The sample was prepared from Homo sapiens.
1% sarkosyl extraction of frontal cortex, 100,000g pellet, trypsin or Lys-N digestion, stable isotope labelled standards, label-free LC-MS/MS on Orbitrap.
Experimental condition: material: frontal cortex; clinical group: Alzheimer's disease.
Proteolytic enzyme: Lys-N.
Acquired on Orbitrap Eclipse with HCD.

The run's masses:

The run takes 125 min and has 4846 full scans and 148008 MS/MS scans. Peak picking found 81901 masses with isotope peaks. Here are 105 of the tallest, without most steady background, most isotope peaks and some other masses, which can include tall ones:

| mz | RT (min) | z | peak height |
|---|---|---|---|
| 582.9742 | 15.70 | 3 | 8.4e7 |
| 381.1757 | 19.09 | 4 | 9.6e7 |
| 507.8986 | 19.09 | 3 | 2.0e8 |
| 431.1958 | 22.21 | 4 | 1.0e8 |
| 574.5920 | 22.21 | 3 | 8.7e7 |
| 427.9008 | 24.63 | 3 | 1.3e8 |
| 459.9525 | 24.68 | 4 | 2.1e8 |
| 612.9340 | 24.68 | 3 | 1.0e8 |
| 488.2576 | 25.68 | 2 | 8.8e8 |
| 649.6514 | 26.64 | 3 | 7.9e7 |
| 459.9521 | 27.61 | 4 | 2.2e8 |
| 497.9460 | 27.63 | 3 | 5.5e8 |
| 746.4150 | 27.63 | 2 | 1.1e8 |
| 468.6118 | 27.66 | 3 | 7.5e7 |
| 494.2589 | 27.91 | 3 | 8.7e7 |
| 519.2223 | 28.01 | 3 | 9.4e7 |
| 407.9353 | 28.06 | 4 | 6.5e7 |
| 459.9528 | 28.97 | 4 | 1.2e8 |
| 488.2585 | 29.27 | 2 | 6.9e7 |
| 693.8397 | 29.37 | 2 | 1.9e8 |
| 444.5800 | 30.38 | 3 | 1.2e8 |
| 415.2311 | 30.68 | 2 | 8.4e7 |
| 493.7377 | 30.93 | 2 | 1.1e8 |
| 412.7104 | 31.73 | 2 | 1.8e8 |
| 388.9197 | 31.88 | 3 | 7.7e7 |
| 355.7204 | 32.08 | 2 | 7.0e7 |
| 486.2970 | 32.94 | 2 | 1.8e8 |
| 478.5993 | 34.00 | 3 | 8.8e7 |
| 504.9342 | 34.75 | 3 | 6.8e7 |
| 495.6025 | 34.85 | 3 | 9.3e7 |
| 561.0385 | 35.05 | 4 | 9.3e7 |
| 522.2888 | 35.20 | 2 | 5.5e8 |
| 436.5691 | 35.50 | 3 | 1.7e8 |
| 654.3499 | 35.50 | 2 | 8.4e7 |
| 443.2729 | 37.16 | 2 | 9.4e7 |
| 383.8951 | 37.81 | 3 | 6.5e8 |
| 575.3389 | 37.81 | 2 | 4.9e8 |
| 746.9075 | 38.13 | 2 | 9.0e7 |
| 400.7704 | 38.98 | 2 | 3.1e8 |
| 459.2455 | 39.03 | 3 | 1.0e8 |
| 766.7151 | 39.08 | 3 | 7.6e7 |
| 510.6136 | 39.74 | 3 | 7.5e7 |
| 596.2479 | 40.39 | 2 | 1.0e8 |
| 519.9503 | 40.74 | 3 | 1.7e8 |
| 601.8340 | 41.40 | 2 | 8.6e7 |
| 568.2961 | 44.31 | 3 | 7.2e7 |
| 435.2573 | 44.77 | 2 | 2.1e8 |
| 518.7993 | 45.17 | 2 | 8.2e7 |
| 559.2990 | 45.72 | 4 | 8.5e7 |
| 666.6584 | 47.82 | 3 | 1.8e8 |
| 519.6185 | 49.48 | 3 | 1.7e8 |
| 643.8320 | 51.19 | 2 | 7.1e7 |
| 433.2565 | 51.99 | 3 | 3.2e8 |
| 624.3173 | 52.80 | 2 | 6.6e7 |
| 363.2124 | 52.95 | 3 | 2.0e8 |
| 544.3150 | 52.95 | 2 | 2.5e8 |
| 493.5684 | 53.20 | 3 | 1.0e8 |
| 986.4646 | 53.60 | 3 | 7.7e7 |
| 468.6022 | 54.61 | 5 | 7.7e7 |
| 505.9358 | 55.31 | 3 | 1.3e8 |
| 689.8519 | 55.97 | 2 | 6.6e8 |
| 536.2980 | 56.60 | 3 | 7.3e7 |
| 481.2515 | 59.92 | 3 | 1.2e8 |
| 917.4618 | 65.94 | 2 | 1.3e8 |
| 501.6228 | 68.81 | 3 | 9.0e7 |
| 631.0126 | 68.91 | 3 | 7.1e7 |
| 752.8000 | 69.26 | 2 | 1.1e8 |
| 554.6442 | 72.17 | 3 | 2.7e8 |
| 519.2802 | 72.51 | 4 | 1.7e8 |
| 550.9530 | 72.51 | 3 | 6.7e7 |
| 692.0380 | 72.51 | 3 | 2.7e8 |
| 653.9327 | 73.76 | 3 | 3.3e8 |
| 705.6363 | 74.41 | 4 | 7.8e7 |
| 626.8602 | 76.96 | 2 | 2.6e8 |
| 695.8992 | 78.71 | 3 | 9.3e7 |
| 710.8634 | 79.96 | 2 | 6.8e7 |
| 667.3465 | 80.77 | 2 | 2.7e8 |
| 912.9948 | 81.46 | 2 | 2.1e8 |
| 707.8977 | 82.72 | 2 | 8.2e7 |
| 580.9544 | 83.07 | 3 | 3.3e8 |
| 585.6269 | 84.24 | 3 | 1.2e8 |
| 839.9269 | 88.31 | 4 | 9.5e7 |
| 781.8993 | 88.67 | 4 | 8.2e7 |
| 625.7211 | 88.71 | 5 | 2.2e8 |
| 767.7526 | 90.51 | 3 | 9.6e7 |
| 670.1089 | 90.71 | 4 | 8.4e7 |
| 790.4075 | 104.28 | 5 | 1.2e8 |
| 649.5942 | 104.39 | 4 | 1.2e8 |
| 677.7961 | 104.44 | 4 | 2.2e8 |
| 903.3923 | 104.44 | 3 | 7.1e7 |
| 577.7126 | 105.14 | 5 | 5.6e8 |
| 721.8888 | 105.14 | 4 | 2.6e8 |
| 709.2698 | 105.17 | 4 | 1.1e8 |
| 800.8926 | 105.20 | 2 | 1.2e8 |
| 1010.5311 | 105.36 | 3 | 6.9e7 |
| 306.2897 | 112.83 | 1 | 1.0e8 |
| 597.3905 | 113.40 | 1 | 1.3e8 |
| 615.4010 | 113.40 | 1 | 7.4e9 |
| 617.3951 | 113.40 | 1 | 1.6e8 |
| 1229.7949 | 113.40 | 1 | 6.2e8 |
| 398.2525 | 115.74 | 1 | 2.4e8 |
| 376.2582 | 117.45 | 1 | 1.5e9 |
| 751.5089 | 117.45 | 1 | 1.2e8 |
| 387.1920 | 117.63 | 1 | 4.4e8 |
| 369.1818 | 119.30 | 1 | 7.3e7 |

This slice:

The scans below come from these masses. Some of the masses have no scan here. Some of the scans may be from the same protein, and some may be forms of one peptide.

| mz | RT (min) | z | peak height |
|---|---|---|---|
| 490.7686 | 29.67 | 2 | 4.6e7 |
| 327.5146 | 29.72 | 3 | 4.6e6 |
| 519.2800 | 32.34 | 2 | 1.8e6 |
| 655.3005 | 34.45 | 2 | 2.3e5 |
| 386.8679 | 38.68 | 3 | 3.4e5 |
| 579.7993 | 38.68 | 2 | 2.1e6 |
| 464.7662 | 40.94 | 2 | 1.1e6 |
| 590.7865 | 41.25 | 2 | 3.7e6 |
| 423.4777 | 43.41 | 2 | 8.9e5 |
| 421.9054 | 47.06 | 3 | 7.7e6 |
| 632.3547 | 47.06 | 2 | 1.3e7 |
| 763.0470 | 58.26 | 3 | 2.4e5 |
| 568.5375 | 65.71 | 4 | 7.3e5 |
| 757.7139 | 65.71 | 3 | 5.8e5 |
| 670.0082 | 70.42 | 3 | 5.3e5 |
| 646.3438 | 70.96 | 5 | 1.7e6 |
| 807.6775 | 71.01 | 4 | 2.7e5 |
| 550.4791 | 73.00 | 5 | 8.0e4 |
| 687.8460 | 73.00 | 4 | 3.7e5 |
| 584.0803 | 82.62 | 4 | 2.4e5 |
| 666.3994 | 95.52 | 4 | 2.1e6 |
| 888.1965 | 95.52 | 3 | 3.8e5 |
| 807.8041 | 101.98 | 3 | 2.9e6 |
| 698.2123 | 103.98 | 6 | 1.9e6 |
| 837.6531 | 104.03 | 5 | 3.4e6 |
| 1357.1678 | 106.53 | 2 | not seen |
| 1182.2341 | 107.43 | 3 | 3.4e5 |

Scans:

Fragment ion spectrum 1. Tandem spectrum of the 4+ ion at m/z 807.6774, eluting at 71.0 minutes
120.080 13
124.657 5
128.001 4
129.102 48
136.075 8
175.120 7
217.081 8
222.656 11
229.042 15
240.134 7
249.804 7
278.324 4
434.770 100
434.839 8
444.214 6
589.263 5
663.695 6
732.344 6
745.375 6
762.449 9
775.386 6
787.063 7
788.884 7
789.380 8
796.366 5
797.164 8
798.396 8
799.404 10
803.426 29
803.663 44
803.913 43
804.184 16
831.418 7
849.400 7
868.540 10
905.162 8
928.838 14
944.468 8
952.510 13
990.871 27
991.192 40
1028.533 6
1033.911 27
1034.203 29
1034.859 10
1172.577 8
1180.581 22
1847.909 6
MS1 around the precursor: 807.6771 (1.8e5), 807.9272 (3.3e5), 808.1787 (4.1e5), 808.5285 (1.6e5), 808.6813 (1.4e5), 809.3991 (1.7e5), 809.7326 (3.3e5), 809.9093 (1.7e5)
Peak identities: imm(Y) 136.075, y1 175.120, y3++ 222.656, b2-H2O 240.134, y7++ 434.770, b4 444.214, y13++ 762.449, b14++ 796.366, prec-NH3++++ 803.426, y7 868.540, y23+++ 905.162, y24+++ 928.838, y25+++ 952.510, y26+++ 990.871, b21++ 1180.581
Possible peptides:
1. KEDAANNYARGHYTIGKEIIDPVLDRIR 0.90

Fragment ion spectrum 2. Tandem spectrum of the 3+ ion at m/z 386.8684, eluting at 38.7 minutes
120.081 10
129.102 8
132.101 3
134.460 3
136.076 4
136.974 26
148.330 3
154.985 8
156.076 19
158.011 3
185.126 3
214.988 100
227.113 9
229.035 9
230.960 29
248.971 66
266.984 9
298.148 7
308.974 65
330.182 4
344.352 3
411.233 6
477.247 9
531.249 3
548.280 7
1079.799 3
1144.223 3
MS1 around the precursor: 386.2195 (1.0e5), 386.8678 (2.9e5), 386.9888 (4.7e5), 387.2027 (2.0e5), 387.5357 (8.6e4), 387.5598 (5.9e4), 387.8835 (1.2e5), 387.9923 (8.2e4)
Peak identities: imm(F) 120.081, y1 156.076, y2 227.113, y3 298.148, y4 411.233, b4 477.247, b5-NH3 531.249, b5 548.280
Possible peptides:
1. KSNFAEALAAH 0.99

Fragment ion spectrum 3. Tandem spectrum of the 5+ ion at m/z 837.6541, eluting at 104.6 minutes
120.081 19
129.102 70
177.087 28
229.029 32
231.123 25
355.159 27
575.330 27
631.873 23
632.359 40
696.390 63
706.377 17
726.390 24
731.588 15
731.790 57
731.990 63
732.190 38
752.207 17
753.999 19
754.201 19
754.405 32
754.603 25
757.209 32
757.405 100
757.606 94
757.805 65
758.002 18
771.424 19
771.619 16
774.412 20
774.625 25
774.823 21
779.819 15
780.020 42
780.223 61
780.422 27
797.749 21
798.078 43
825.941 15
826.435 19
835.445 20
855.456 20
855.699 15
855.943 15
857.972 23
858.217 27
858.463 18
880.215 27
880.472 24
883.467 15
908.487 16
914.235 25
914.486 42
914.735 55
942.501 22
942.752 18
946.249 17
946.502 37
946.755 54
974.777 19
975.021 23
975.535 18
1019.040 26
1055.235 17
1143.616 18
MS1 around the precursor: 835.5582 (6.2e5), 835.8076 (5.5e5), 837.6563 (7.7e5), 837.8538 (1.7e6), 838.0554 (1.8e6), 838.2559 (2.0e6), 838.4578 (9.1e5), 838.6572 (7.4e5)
Peak identities: imm(F) 120.081, y2 177.087, b10++ 575.330, b11++ 631.873, b12++ 696.390, y7 757.405
Possible peptides:
1. KHVPRAVFVDLEPTVIDEIRNGPYRQLFHPEQLITG 0.60

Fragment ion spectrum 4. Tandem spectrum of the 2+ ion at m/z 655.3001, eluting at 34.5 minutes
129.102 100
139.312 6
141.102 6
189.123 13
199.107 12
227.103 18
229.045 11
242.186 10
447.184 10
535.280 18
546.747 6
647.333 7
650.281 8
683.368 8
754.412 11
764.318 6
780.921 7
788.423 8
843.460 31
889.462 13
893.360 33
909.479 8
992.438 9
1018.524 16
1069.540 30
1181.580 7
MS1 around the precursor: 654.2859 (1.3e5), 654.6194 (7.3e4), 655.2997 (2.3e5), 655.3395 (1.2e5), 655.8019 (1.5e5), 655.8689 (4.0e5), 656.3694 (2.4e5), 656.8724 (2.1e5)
Peak identities: y2 189.123, b8++ 447.184, b6 650.281, b7 764.318, b8 893.360, b9 992.438
Possible peptides:
1. KM(+15.99)DSTANEVEAV 0.90

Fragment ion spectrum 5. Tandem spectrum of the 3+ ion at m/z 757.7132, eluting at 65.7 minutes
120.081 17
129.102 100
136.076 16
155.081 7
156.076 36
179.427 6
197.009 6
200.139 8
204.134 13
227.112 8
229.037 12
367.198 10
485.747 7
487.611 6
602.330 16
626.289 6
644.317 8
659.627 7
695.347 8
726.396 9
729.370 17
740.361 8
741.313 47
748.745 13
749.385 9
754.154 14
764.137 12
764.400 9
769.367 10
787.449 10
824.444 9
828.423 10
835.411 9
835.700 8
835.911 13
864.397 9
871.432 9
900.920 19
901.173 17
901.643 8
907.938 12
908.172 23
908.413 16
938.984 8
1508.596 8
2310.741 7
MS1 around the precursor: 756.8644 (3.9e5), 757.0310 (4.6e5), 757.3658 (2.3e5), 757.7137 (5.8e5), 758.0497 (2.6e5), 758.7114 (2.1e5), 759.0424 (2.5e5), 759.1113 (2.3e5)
Peak identities: imm(F) 120.081, imm(Y) 136.076, b2 200.139, y2 204.134, y3 367.198, b6 602.330, b13++ 695.347, y13++ 729.370, y7 769.367, y15++ 835.411, y15++ M+1 835.911, b9 871.432, y16++ 900.920
Possible peptides:
1. KATAVMPDGQFKDISLSDYKG 0.90

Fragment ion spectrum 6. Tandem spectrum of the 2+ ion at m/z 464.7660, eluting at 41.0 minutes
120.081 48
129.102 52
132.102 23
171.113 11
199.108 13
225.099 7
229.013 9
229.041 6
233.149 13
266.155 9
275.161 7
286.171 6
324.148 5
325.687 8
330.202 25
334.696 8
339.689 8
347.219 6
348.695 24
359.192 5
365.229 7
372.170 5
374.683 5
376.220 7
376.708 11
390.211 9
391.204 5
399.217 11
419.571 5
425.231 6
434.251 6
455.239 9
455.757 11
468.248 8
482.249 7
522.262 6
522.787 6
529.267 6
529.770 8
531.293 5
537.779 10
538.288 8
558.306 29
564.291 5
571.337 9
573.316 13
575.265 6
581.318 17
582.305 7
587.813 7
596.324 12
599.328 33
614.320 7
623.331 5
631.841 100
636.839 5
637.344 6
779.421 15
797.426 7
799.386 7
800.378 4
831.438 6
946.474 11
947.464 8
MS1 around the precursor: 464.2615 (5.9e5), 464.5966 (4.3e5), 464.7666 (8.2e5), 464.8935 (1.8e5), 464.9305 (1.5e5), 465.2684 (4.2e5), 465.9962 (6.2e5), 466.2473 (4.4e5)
Peak identities: imm(F) 120.081, y1 132.102, y2 233.149, y3 330.202, b6-H2O++ 339.689, b3-H2O 347.219, b6++ 348.695, b3 365.229, b7-H2O++ 390.211, b7++ 399.217, b4-H2O 434.251, prec-H2O++ 455.757, a5 571.337, b5-H2O 581.318, b5-NH3 582.305, b5 599.328, b7-H2O 779.421, b7 797.426
Possible peptides:
1. KVHSFPTL 0.98

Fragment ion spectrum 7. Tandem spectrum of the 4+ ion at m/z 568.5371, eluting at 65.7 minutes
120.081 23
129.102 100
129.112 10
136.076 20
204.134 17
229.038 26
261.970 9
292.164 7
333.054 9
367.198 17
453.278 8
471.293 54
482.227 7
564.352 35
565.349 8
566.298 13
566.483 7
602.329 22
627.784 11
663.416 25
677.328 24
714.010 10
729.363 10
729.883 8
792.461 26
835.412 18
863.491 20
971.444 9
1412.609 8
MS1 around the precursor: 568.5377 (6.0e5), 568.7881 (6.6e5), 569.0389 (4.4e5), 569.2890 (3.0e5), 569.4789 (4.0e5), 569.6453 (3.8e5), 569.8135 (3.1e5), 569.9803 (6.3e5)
The same neutral mass as scan 5, at another charge and at about the same time. The peaks in common include scan 5's b6, y2, y3, y13++ and y15++.
Peak identities: imm(F) 120.081, imm(Y) 136.076, y2 204.134, y3 367.198, b5-H2O 453.278, b5 471.293, y4 482.227, b6 602.329, y13++ 729.363, y15++ 835.412
Possible peptides:
1. KATAVMPDGQFKDISLSDYKG 0.90

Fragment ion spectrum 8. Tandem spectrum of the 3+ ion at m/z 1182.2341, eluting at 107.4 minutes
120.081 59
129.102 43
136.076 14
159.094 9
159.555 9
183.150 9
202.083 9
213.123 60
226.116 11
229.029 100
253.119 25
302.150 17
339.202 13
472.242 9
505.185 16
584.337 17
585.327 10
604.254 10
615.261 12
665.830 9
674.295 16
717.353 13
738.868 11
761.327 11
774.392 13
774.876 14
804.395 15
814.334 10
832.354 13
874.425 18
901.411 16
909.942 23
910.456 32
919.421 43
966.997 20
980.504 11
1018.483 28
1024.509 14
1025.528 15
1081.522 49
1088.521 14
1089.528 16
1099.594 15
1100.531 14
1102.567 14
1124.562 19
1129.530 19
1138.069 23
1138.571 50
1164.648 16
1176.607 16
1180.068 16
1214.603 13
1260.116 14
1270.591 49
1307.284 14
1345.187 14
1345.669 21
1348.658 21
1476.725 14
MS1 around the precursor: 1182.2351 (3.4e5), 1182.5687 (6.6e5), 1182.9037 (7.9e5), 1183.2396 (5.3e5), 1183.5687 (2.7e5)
Peak identities: imm(F) 120.081, b2-H2O 226.116, y2 253.119, int PFG 302.150, b4 472.242, b12-H2O++ 665.830, b6 674.295, b13++ 738.868, b7 761.327, b14++ 774.392, b8 832.354, b16++ 874.425, b17++ 909.942, b20++ 1081.522, b10 1088.521, b10 M+1 1089.528, b21-NH3++ 1129.530, b21++ 1138.069, b21++ M+1 1138.571, b23++ 1260.116, y12 1270.591, b25++ 1345.187, b12 1348.658, b13 1476.725
Possible peptides:
1. KDVESDSAKQFLQAAEAIDDIPFGITSNSDVFS 0.90

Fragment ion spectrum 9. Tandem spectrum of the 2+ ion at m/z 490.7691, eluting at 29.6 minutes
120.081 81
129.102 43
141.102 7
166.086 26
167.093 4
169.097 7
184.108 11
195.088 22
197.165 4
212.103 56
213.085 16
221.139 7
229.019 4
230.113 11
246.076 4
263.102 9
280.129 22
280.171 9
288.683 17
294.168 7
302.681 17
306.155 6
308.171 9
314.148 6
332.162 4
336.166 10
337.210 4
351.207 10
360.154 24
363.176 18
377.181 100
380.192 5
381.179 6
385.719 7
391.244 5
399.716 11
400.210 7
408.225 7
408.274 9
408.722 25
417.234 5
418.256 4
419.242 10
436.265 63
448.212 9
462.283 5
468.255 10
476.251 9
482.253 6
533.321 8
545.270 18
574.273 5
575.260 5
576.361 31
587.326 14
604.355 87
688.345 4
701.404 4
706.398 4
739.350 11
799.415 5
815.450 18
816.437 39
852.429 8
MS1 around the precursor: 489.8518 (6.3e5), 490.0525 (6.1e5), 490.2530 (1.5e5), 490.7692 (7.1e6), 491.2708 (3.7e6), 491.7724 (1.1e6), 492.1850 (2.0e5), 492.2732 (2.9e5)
Peak identities: imm(F) 120.081, int PA-CO 141.102, y1 166.086, int GH-CO 167.093, int PA 169.097, int PN-CO 184.108, int GH 195.088, int PN 212.103, y2-NH3 263.102, y2 280.129, b6-NH3++ 294.168, b6++ 302.681, int HPA 306.155, int IGH 308.171, b7++ 351.207, y3-NH3 360.154, int GHPA 363.176, y3 377.181, int PAPN 380.192, b8-NH3++ 399.716, b8++ 408.225, a4 408.274, b4-H2O 418.256, b4-NH3 419.242, b4 436.265, prec-NH3++ 482.253, b5 533.321, y5 545.270, a6 576.361, b6-NH3 587.326, b6 604.355, b7 701.404, y7 739.350, b8 815.450, y8 852.429
Possible peptides:
1. KIGHPAPNF 0.99

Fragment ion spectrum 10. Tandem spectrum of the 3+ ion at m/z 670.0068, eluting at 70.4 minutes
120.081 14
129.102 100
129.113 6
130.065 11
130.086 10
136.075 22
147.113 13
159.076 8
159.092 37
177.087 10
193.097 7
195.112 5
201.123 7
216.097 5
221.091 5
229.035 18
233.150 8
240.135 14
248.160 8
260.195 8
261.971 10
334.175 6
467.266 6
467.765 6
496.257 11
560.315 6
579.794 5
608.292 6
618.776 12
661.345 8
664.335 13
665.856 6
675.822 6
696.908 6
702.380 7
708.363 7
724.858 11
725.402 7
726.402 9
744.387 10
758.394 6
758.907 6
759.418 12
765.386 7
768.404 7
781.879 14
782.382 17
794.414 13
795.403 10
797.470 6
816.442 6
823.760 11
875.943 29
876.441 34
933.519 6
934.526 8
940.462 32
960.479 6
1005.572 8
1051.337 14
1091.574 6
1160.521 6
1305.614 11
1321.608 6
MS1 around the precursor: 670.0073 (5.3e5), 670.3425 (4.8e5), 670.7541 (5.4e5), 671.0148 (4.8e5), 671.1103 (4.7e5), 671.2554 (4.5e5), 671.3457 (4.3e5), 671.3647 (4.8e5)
Peak identities: y1-H2O 129.102, imm(R) 129.113, y1-NH3 130.086, imm(Y) 136.075, y1 147.113, imm(W) 159.092, b2-H2O 240.135, y2 260.195, y4 560.315, b11++ 618.776, prec-NH3+++ 664.335, y12++ 708.363, b13++ 724.858, b14++ 781.879, b14++ M+1 782.382, y14++ 794.414, y15++ 875.943, y15++ M+1 876.441, y16++ 940.462
Possible peptides:
1. KEYTAGREADDIVNWLK 0.99

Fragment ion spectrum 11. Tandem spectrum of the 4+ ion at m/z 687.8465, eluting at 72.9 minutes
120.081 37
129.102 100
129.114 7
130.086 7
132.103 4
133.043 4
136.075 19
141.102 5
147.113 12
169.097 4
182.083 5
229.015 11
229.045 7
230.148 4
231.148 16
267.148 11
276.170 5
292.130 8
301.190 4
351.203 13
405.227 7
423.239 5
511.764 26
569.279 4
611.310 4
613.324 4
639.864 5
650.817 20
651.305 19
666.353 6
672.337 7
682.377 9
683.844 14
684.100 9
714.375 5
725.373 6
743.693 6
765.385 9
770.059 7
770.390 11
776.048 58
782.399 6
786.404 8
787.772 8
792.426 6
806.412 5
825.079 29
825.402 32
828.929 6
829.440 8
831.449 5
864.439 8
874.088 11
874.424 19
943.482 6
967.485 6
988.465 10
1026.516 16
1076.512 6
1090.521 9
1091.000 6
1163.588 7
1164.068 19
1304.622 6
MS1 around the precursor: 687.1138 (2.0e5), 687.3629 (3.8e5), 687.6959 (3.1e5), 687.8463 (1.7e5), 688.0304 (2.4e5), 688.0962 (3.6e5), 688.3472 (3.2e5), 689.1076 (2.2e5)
Peak identities: imm(F) 120.081, y1-H2O 129.102, imm(R) 129.114, y1-NH3 130.086, imm(Y) 136.075, y1 147.113, b2 276.170, y3 351.203, b3-H2O 405.227, b3 423.239, y9++ 511.764, y10++ 569.279, y11++ 650.817, y20+++ 743.693, y21+++ 776.048, b14++ 806.412, y22+++ 825.079, b8 864.439, y23+++ 874.088, y23+++ M+1 874.424, b19-H2O++ 1076.512, y21++ 1163.588
Possible peptides:
1. KFFPASADRTVIDYN(+0.98)GERTLDGFK 0.85

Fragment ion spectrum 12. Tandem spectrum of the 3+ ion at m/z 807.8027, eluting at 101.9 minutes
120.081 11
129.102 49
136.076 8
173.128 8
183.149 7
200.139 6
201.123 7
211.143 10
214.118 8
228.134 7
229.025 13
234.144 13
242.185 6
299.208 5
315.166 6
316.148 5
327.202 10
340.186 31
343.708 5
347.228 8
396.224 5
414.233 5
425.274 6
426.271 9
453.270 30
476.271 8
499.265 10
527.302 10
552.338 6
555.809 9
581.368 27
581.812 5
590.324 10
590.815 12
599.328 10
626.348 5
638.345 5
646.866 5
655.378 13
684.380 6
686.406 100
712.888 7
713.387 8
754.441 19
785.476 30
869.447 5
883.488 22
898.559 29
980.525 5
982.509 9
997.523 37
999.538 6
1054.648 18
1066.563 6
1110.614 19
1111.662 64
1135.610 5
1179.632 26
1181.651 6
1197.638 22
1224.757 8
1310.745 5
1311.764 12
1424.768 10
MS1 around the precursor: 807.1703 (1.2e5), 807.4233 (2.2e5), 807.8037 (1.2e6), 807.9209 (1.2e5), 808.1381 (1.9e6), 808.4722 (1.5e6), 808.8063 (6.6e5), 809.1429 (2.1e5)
Peak identities: int IS-CO 173.128, int PL-CO 183.149, int QV-CO 200.139, int IS 201.123, int PL 211.143, int GGV 214.118, int QV 228.134, y2 234.144, int LK 242.185, int NIS 315.166, int IGGV 327.202, int PLE 340.186, y6++ 343.708, y3 347.228, b4-H2O 396.224, b4 414.233, int PLEL 453.270, y4 476.271, b9++ 499.265, b10++ 555.809, int PLELK 581.368, b11-H2O++ 590.324, b11-NH3++ 590.815, b11++ 599.328, int PSTLQV 626.348, b6-NH3 638.345, b12-H2O++ 646.866, b6 655.378, b13++ 684.380, y6 686.406, b14++ 712.888, b14++ M+1 713.387, b7 754.441, y7 785.476, b8 883.488, y8 898.559, b9 997.523, y10 1054.648, b10 1110.614, y11 1111.662, b11-H2O 1179.632, b11 1197.638, y12 1224.757, b12 1310.745, b14 1424.768
Possible peptides:
1. KPSTLQVENISIGGVLVPLELKS 0.99

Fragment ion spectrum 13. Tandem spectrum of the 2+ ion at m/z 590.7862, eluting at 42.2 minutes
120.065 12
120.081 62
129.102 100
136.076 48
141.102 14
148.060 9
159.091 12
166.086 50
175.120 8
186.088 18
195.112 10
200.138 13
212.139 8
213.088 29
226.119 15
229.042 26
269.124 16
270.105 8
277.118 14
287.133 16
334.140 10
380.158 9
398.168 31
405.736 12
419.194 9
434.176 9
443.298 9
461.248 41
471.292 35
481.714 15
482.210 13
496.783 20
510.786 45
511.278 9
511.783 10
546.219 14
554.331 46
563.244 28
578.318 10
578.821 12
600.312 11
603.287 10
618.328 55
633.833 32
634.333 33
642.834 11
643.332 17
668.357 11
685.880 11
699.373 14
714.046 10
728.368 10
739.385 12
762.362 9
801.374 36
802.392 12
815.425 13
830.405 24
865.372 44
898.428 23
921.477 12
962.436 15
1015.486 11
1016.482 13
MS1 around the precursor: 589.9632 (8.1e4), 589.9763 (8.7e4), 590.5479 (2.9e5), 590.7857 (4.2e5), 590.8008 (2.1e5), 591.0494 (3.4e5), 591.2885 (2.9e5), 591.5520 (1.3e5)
Peak identities: imm(F) 120.081, y1 166.086, b2 200.138, y2-NH3 277.118, y3-NH3 334.140, int PDGQ 398.168, int TAVM(+15.99) 419.194, a5 443.298, b5 471.292, y5-NH3 546.219, b6-CH4SO 554.331, y5 563.244, b6-H2O 600.312, b6 618.328, b8 830.405, b10 1015.486, b10 M+1 1016.482
Possible peptides:
1. KATAVM(+15.99)PDGQF 0.99

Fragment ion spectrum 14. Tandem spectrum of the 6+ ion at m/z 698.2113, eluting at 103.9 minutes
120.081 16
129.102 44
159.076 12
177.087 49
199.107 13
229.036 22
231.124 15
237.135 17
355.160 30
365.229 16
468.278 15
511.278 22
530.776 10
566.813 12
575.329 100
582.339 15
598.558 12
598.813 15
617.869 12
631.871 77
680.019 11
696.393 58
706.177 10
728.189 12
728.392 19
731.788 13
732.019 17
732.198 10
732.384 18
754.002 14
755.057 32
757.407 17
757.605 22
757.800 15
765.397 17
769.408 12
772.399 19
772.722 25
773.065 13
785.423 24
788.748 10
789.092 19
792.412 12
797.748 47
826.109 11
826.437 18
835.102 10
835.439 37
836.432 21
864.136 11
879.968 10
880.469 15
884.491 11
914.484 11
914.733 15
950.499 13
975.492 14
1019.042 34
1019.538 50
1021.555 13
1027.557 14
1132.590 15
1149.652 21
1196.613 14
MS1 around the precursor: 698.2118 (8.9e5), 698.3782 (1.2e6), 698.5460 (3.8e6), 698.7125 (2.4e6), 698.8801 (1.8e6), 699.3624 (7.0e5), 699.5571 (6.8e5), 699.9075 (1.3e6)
Peak identities: imm(F) 120.081, y2-H2O 159.076, y2 177.087, int PEQ 355.160, b3 365.229, b8++ 468.278, b10-NH3++ 566.813, b10++ 575.329, b11++ 631.871, b12++ 696.393, y7 757.407, y13-H2O++ 792.412, b10 1149.652
Possible peptides:
1. KHVPRAVFVDLEPTVIDEIRNGPYRQLFHPEQLITG 0.60

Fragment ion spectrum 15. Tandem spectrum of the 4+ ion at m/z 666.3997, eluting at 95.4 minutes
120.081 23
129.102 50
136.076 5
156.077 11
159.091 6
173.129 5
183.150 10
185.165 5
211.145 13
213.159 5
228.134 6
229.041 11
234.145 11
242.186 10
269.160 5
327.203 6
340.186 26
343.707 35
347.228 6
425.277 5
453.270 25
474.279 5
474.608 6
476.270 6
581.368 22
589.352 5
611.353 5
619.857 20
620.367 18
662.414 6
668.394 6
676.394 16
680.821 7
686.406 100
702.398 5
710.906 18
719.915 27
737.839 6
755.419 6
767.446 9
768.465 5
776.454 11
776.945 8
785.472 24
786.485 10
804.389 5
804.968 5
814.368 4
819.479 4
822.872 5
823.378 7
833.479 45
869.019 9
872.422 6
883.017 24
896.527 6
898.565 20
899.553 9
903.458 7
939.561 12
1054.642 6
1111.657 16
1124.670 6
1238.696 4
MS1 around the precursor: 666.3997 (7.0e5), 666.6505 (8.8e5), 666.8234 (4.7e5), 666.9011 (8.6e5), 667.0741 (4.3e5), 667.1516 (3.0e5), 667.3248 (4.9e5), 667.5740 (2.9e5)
Against scan 12, the neutral mass is about 241.18 Da heavier. Shared peaks include that scan's y3, y4, y6, y6++, y7, y8, y10 and y11. Shifted by that mass, divided by the ion's charge: scan 12's b8 to 1124.670 (b10 here), b9 to 1238.696 (b11 here), b9++ to 619.857 (b11++ here), b10++ to 676.394 (b12++ here), b11++ to 719.915 (b13++ here).
Peak identities: int PL-CO 183.150, int VL-CO 185.165, int PL 211.145, int VL 213.159, int QV 228.134, y2 234.145, b2 242.186, int IGGV 327.203, int PLE 340.186, y6++ 343.707, y3 347.228, int PLEL 453.270, y4 476.270, int PLELK 581.368, y5 589.352, b11-NH3++ 611.353, b11++ 619.857, y6-H2O 668.394, b12++ 676.394, y6 686.406, b13-H2O++ 710.906, b13++ 719.915, b14-H2O++ 767.446, b14++ 776.454, y7 785.472, b15++ 804.968, b16++ 833.479, b17++ 883.017, y8 898.565, b18++ 939.561, y10 1054.642, y11 1111.657, b10 1124.670, b11 1238.696
Possible peptides:
1. KIKPSTLQVENISIGGVLVPLELKS 0.99

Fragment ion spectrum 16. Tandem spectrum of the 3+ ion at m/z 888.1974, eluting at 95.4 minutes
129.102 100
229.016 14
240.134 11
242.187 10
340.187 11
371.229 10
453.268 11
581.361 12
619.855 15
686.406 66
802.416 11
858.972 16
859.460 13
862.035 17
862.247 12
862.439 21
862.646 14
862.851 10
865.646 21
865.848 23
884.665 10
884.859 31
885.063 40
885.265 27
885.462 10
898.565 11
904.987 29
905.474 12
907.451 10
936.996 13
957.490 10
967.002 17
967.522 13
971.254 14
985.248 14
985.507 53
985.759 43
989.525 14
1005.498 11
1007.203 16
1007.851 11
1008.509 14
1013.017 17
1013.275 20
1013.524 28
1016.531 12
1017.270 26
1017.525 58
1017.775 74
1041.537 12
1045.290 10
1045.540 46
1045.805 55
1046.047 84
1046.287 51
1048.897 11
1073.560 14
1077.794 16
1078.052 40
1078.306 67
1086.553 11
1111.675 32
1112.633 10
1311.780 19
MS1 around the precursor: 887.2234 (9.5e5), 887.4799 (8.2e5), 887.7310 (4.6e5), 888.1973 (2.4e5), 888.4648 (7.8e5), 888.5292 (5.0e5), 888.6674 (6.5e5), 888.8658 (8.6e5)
The same neutral mass as scan 15, at another charge and at about the same time. Recurring here: scan 15's b2, b11++, y6, y8 and y11.
Peak identities: b2 242.187, b11++ 619.855, y6 686.406, y8 898.565, y11 1111.675, y13 1311.780
Possible peptides:
1. KIKPSTLQVENISIGGVLVPLELKS 0.90

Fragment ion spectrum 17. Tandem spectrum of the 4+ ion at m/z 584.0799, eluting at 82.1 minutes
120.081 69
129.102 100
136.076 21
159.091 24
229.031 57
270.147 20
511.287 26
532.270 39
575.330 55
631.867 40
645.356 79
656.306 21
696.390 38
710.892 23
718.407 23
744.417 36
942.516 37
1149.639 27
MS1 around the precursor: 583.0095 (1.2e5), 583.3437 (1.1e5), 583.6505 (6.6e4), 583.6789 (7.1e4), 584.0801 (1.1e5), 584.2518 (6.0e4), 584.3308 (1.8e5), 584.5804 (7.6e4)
Peak identities: imm(F) 120.081, y4 532.270, b10++ 575.330, b11++ 631.867, y5 645.356, b12++ 696.390, y6 744.417, y8 942.516, b10 1149.639
Possible peptides:
1. KHVPRAVFVDLEPTVIDEIR 0.90

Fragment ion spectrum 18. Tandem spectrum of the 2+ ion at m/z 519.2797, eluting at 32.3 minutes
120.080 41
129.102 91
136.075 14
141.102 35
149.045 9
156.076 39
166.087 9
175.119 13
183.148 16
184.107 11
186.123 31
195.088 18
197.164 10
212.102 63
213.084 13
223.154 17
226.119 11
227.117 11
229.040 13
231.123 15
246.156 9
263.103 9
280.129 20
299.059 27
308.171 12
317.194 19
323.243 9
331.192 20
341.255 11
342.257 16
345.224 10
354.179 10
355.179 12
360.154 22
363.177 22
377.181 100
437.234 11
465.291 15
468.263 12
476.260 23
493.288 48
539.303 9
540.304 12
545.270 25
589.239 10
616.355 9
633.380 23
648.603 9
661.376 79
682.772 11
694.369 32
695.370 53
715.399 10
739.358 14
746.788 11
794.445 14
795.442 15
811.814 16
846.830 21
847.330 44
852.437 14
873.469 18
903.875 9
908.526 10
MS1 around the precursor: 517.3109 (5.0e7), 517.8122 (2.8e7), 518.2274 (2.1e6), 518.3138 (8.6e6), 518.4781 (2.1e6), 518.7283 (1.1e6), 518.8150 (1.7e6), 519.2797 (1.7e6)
Against scan 9, this peptide measures about 57.02 Da heavier. The peaks in common include scan 9's y1, y2, y3, y5, y7 and y8. Moved by the same mass, divided by the ion's charge: scan 9's b4 to 493.288, b6 to 661.376, b6++ to 331.192.
Peak identities: imm(F) 120.080, y1 166.087, b1 186.123, y2-NH3 263.103, y2 280.129, int IGH 308.171, b6++ 331.192, y3-NH3 360.154, int GHPA 363.177, y3 377.181, a4 465.291, b4-NH3 476.260, b4 493.288, y5 545.270, a6 633.380, b6 661.376, y7 739.358, y8 852.437
Possible peptides:
1. (+57.02)-KIGHPAPNF 0.75
2. K(+57.02)IGHPAPNF 0.15
Positional isomers that this scan does not fully resolve.

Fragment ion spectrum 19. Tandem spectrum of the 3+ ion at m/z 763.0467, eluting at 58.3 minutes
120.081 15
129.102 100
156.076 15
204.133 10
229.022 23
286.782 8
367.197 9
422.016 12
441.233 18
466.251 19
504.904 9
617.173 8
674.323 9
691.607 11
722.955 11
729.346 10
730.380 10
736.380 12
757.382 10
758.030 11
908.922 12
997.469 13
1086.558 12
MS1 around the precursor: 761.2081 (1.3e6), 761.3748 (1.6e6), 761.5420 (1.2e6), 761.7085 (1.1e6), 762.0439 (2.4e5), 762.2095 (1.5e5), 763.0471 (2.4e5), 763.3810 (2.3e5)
Against scan 5, this peptide measures about 16.00 Da heavier. Recurring here: that scan's y2 and y3. Moved by the same mass, divided by the ion's charge: scan 5's y16++ to 908.922.
Peak identities: imm(F) 120.081, y2 204.133, y3 367.197, prec-NH3+++ 757.382, y16++ 908.922, y9 997.469
Possible peptides:
1. KATAVM(+15.99)PDGQFKDISLSDYKG 0.60

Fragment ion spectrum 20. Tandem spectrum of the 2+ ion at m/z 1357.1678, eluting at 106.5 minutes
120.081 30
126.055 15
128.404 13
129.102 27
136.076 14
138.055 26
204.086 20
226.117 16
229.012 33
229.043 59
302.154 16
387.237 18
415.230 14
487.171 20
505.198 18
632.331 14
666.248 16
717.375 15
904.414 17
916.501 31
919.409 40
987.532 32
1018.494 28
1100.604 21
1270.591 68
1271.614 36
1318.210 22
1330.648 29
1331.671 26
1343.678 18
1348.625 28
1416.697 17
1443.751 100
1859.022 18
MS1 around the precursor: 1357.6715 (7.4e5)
Peak identities: imm(F) 120.081, b8 916.501, b9 987.532, b10 1100.604, y12 1270.591, b12 1330.648, b13 1443.751
Possible peptides:
1. KQFLQAAEAIDDIPFGITSNSDVFS 0.60

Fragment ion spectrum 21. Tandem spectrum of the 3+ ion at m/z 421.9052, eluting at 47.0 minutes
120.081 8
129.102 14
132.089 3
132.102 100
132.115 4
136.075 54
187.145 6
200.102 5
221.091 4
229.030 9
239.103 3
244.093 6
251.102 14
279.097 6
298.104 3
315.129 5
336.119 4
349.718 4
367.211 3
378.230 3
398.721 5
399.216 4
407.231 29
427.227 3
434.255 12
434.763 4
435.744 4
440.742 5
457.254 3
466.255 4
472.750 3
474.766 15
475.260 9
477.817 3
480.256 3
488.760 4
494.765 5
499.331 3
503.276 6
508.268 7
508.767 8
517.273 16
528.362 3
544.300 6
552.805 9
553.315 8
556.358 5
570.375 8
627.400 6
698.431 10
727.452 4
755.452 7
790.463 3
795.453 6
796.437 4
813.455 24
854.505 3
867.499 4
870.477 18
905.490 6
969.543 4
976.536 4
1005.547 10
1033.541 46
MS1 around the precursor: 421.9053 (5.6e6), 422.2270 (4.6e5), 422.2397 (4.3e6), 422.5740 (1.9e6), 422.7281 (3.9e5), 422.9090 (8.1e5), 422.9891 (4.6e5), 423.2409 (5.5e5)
Peak identities: y1 132.102, imm(Y) 136.075, int AQ 200.102, int YG 221.091, int QD 244.093, int DY-CO 251.102, int DY 279.097, int AQD 315.129, int DYG 336.119, b6++ 349.718, b7-NH3++ 398.721, b7++ 407.231, b8++ 488.760, b4 499.331, b9-H2O++ 508.268, b9-H2O++ M+1 508.767, b9++ 517.273, b5 570.375, b6 698.431, b7-H2O 795.453, b7-NH3 796.437, b7 813.455, a9 1005.547, b9 1033.541
Possible peptides:
1. KRTIAQDYGVL 0.99

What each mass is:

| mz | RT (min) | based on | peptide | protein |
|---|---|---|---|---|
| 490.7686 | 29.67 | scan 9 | KIGHPAPNF | PRDX1 |
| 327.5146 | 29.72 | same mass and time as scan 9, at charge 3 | KIGHPAPNF | PRDX1 |
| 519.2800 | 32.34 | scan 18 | (+57.02)-KIGHPAPNF (site uncertain) | PRDX1 |
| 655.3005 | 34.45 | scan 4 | KM(+15.99)DSTANEVEAV | P4HB |
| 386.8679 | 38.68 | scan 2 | KSNFAEALAAH | P4HB |
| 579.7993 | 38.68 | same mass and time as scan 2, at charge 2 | KSNFAEALAAH | P4HB |
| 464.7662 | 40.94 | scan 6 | KVHSFPTL | P4HB |
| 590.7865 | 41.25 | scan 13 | KATAVM(+15.99)PDGQF | PRDX1 |
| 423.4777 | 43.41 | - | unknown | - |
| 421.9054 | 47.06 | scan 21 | KRTIAQDYGVL | PRDX1 |
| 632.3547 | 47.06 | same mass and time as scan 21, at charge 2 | KRTIAQDYGVL | PRDX1 |
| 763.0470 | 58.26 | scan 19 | KATAVM(+15.99)PDGQFKDISLSDYKG (uncertain) | PRDX1, if the peptide is right |
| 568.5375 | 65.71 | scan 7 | KATAVMPDGQFKDISLSDYKG | PRDX1 |
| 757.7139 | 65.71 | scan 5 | KATAVMPDGQFKDISLSDYKG | PRDX1 |
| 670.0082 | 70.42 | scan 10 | KEYTAGREADDIVNWLK | P4HB |
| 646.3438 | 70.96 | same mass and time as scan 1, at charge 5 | KEDAANNYARGHYTIGKEIIDPVLDRIR | TUBA4A |
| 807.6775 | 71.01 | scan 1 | KEDAANNYARGHYTIGKEIIDPVLDRIR | TUBA4A |
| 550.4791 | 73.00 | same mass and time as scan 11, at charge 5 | KFFPASADRTVIDYN(+0.98)GERTLDGFK | P4HB |
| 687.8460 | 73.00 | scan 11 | KFFPASADRTVIDYN(+0.98)GERTLDGFK | P4HB |
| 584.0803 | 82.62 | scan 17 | KHVPRAVFVDLEPTVIDEIR | TUBA4A |
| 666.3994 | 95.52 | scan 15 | KIKPSTLQVENISIGGVLVPLELKS | CNRIP1 |
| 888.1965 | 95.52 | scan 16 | KIKPSTLQVENISIGGVLVPLELKS | CNRIP1 |
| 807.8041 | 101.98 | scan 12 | KPSTLQVENISIGGVLVPLELKS | CNRIP1 |
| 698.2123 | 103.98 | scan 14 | KHVPRAVFVDLEPTVIDEIRNGPYRQLFHPEQLITG (uncertain) | TUBA4A, if the peptide is right |
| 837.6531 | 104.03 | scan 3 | KHVPRAVFVDLEPTVIDEIRNGPYRQLFHPEQLITG (uncertain) | TUBA4A, if the peptide is right |
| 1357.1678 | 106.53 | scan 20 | KQFLQAAEAIDDIPFGITSNSDVFS (uncertain) | P4HB, if the peptide is right |
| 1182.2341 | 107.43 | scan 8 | KDVESDSAKQFLQAAEAIDDIPFGITSNSDVFS | P4HB |

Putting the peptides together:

- Scans 1 and 17: 2 peptides of Tubulin alpha-4A chain (TUBA4A, P68366). These scans cover residues 60-79 and 96-123 of its 448 residues. Scans 3 and 14 may belong here too.
- Scans 2, 4, 6, 8, 10 and 11: 6 peptides of Protein disulfide-isomerase (P4HB, P07237). These scans cover residues 31-41, 114-130, 162-194 and 424-467 of its 508 residues. Scan 20 may belong here too.
- Scans 5, 7, 9, 13, 18 and 21: 4 peptides of Peroxiredoxin-1 (PRDX1, Q06830). These scans cover residues 7-36 and 109-119 of its 199 residues. Scan 19 may belong here too.
- Scans 12, 15 and 16: 2 peptides of CB1 cannabinoid receptor-interacting protein 1 (CNRIP1, Q96F85). These scans cover residues 51-75 of its 164 residues.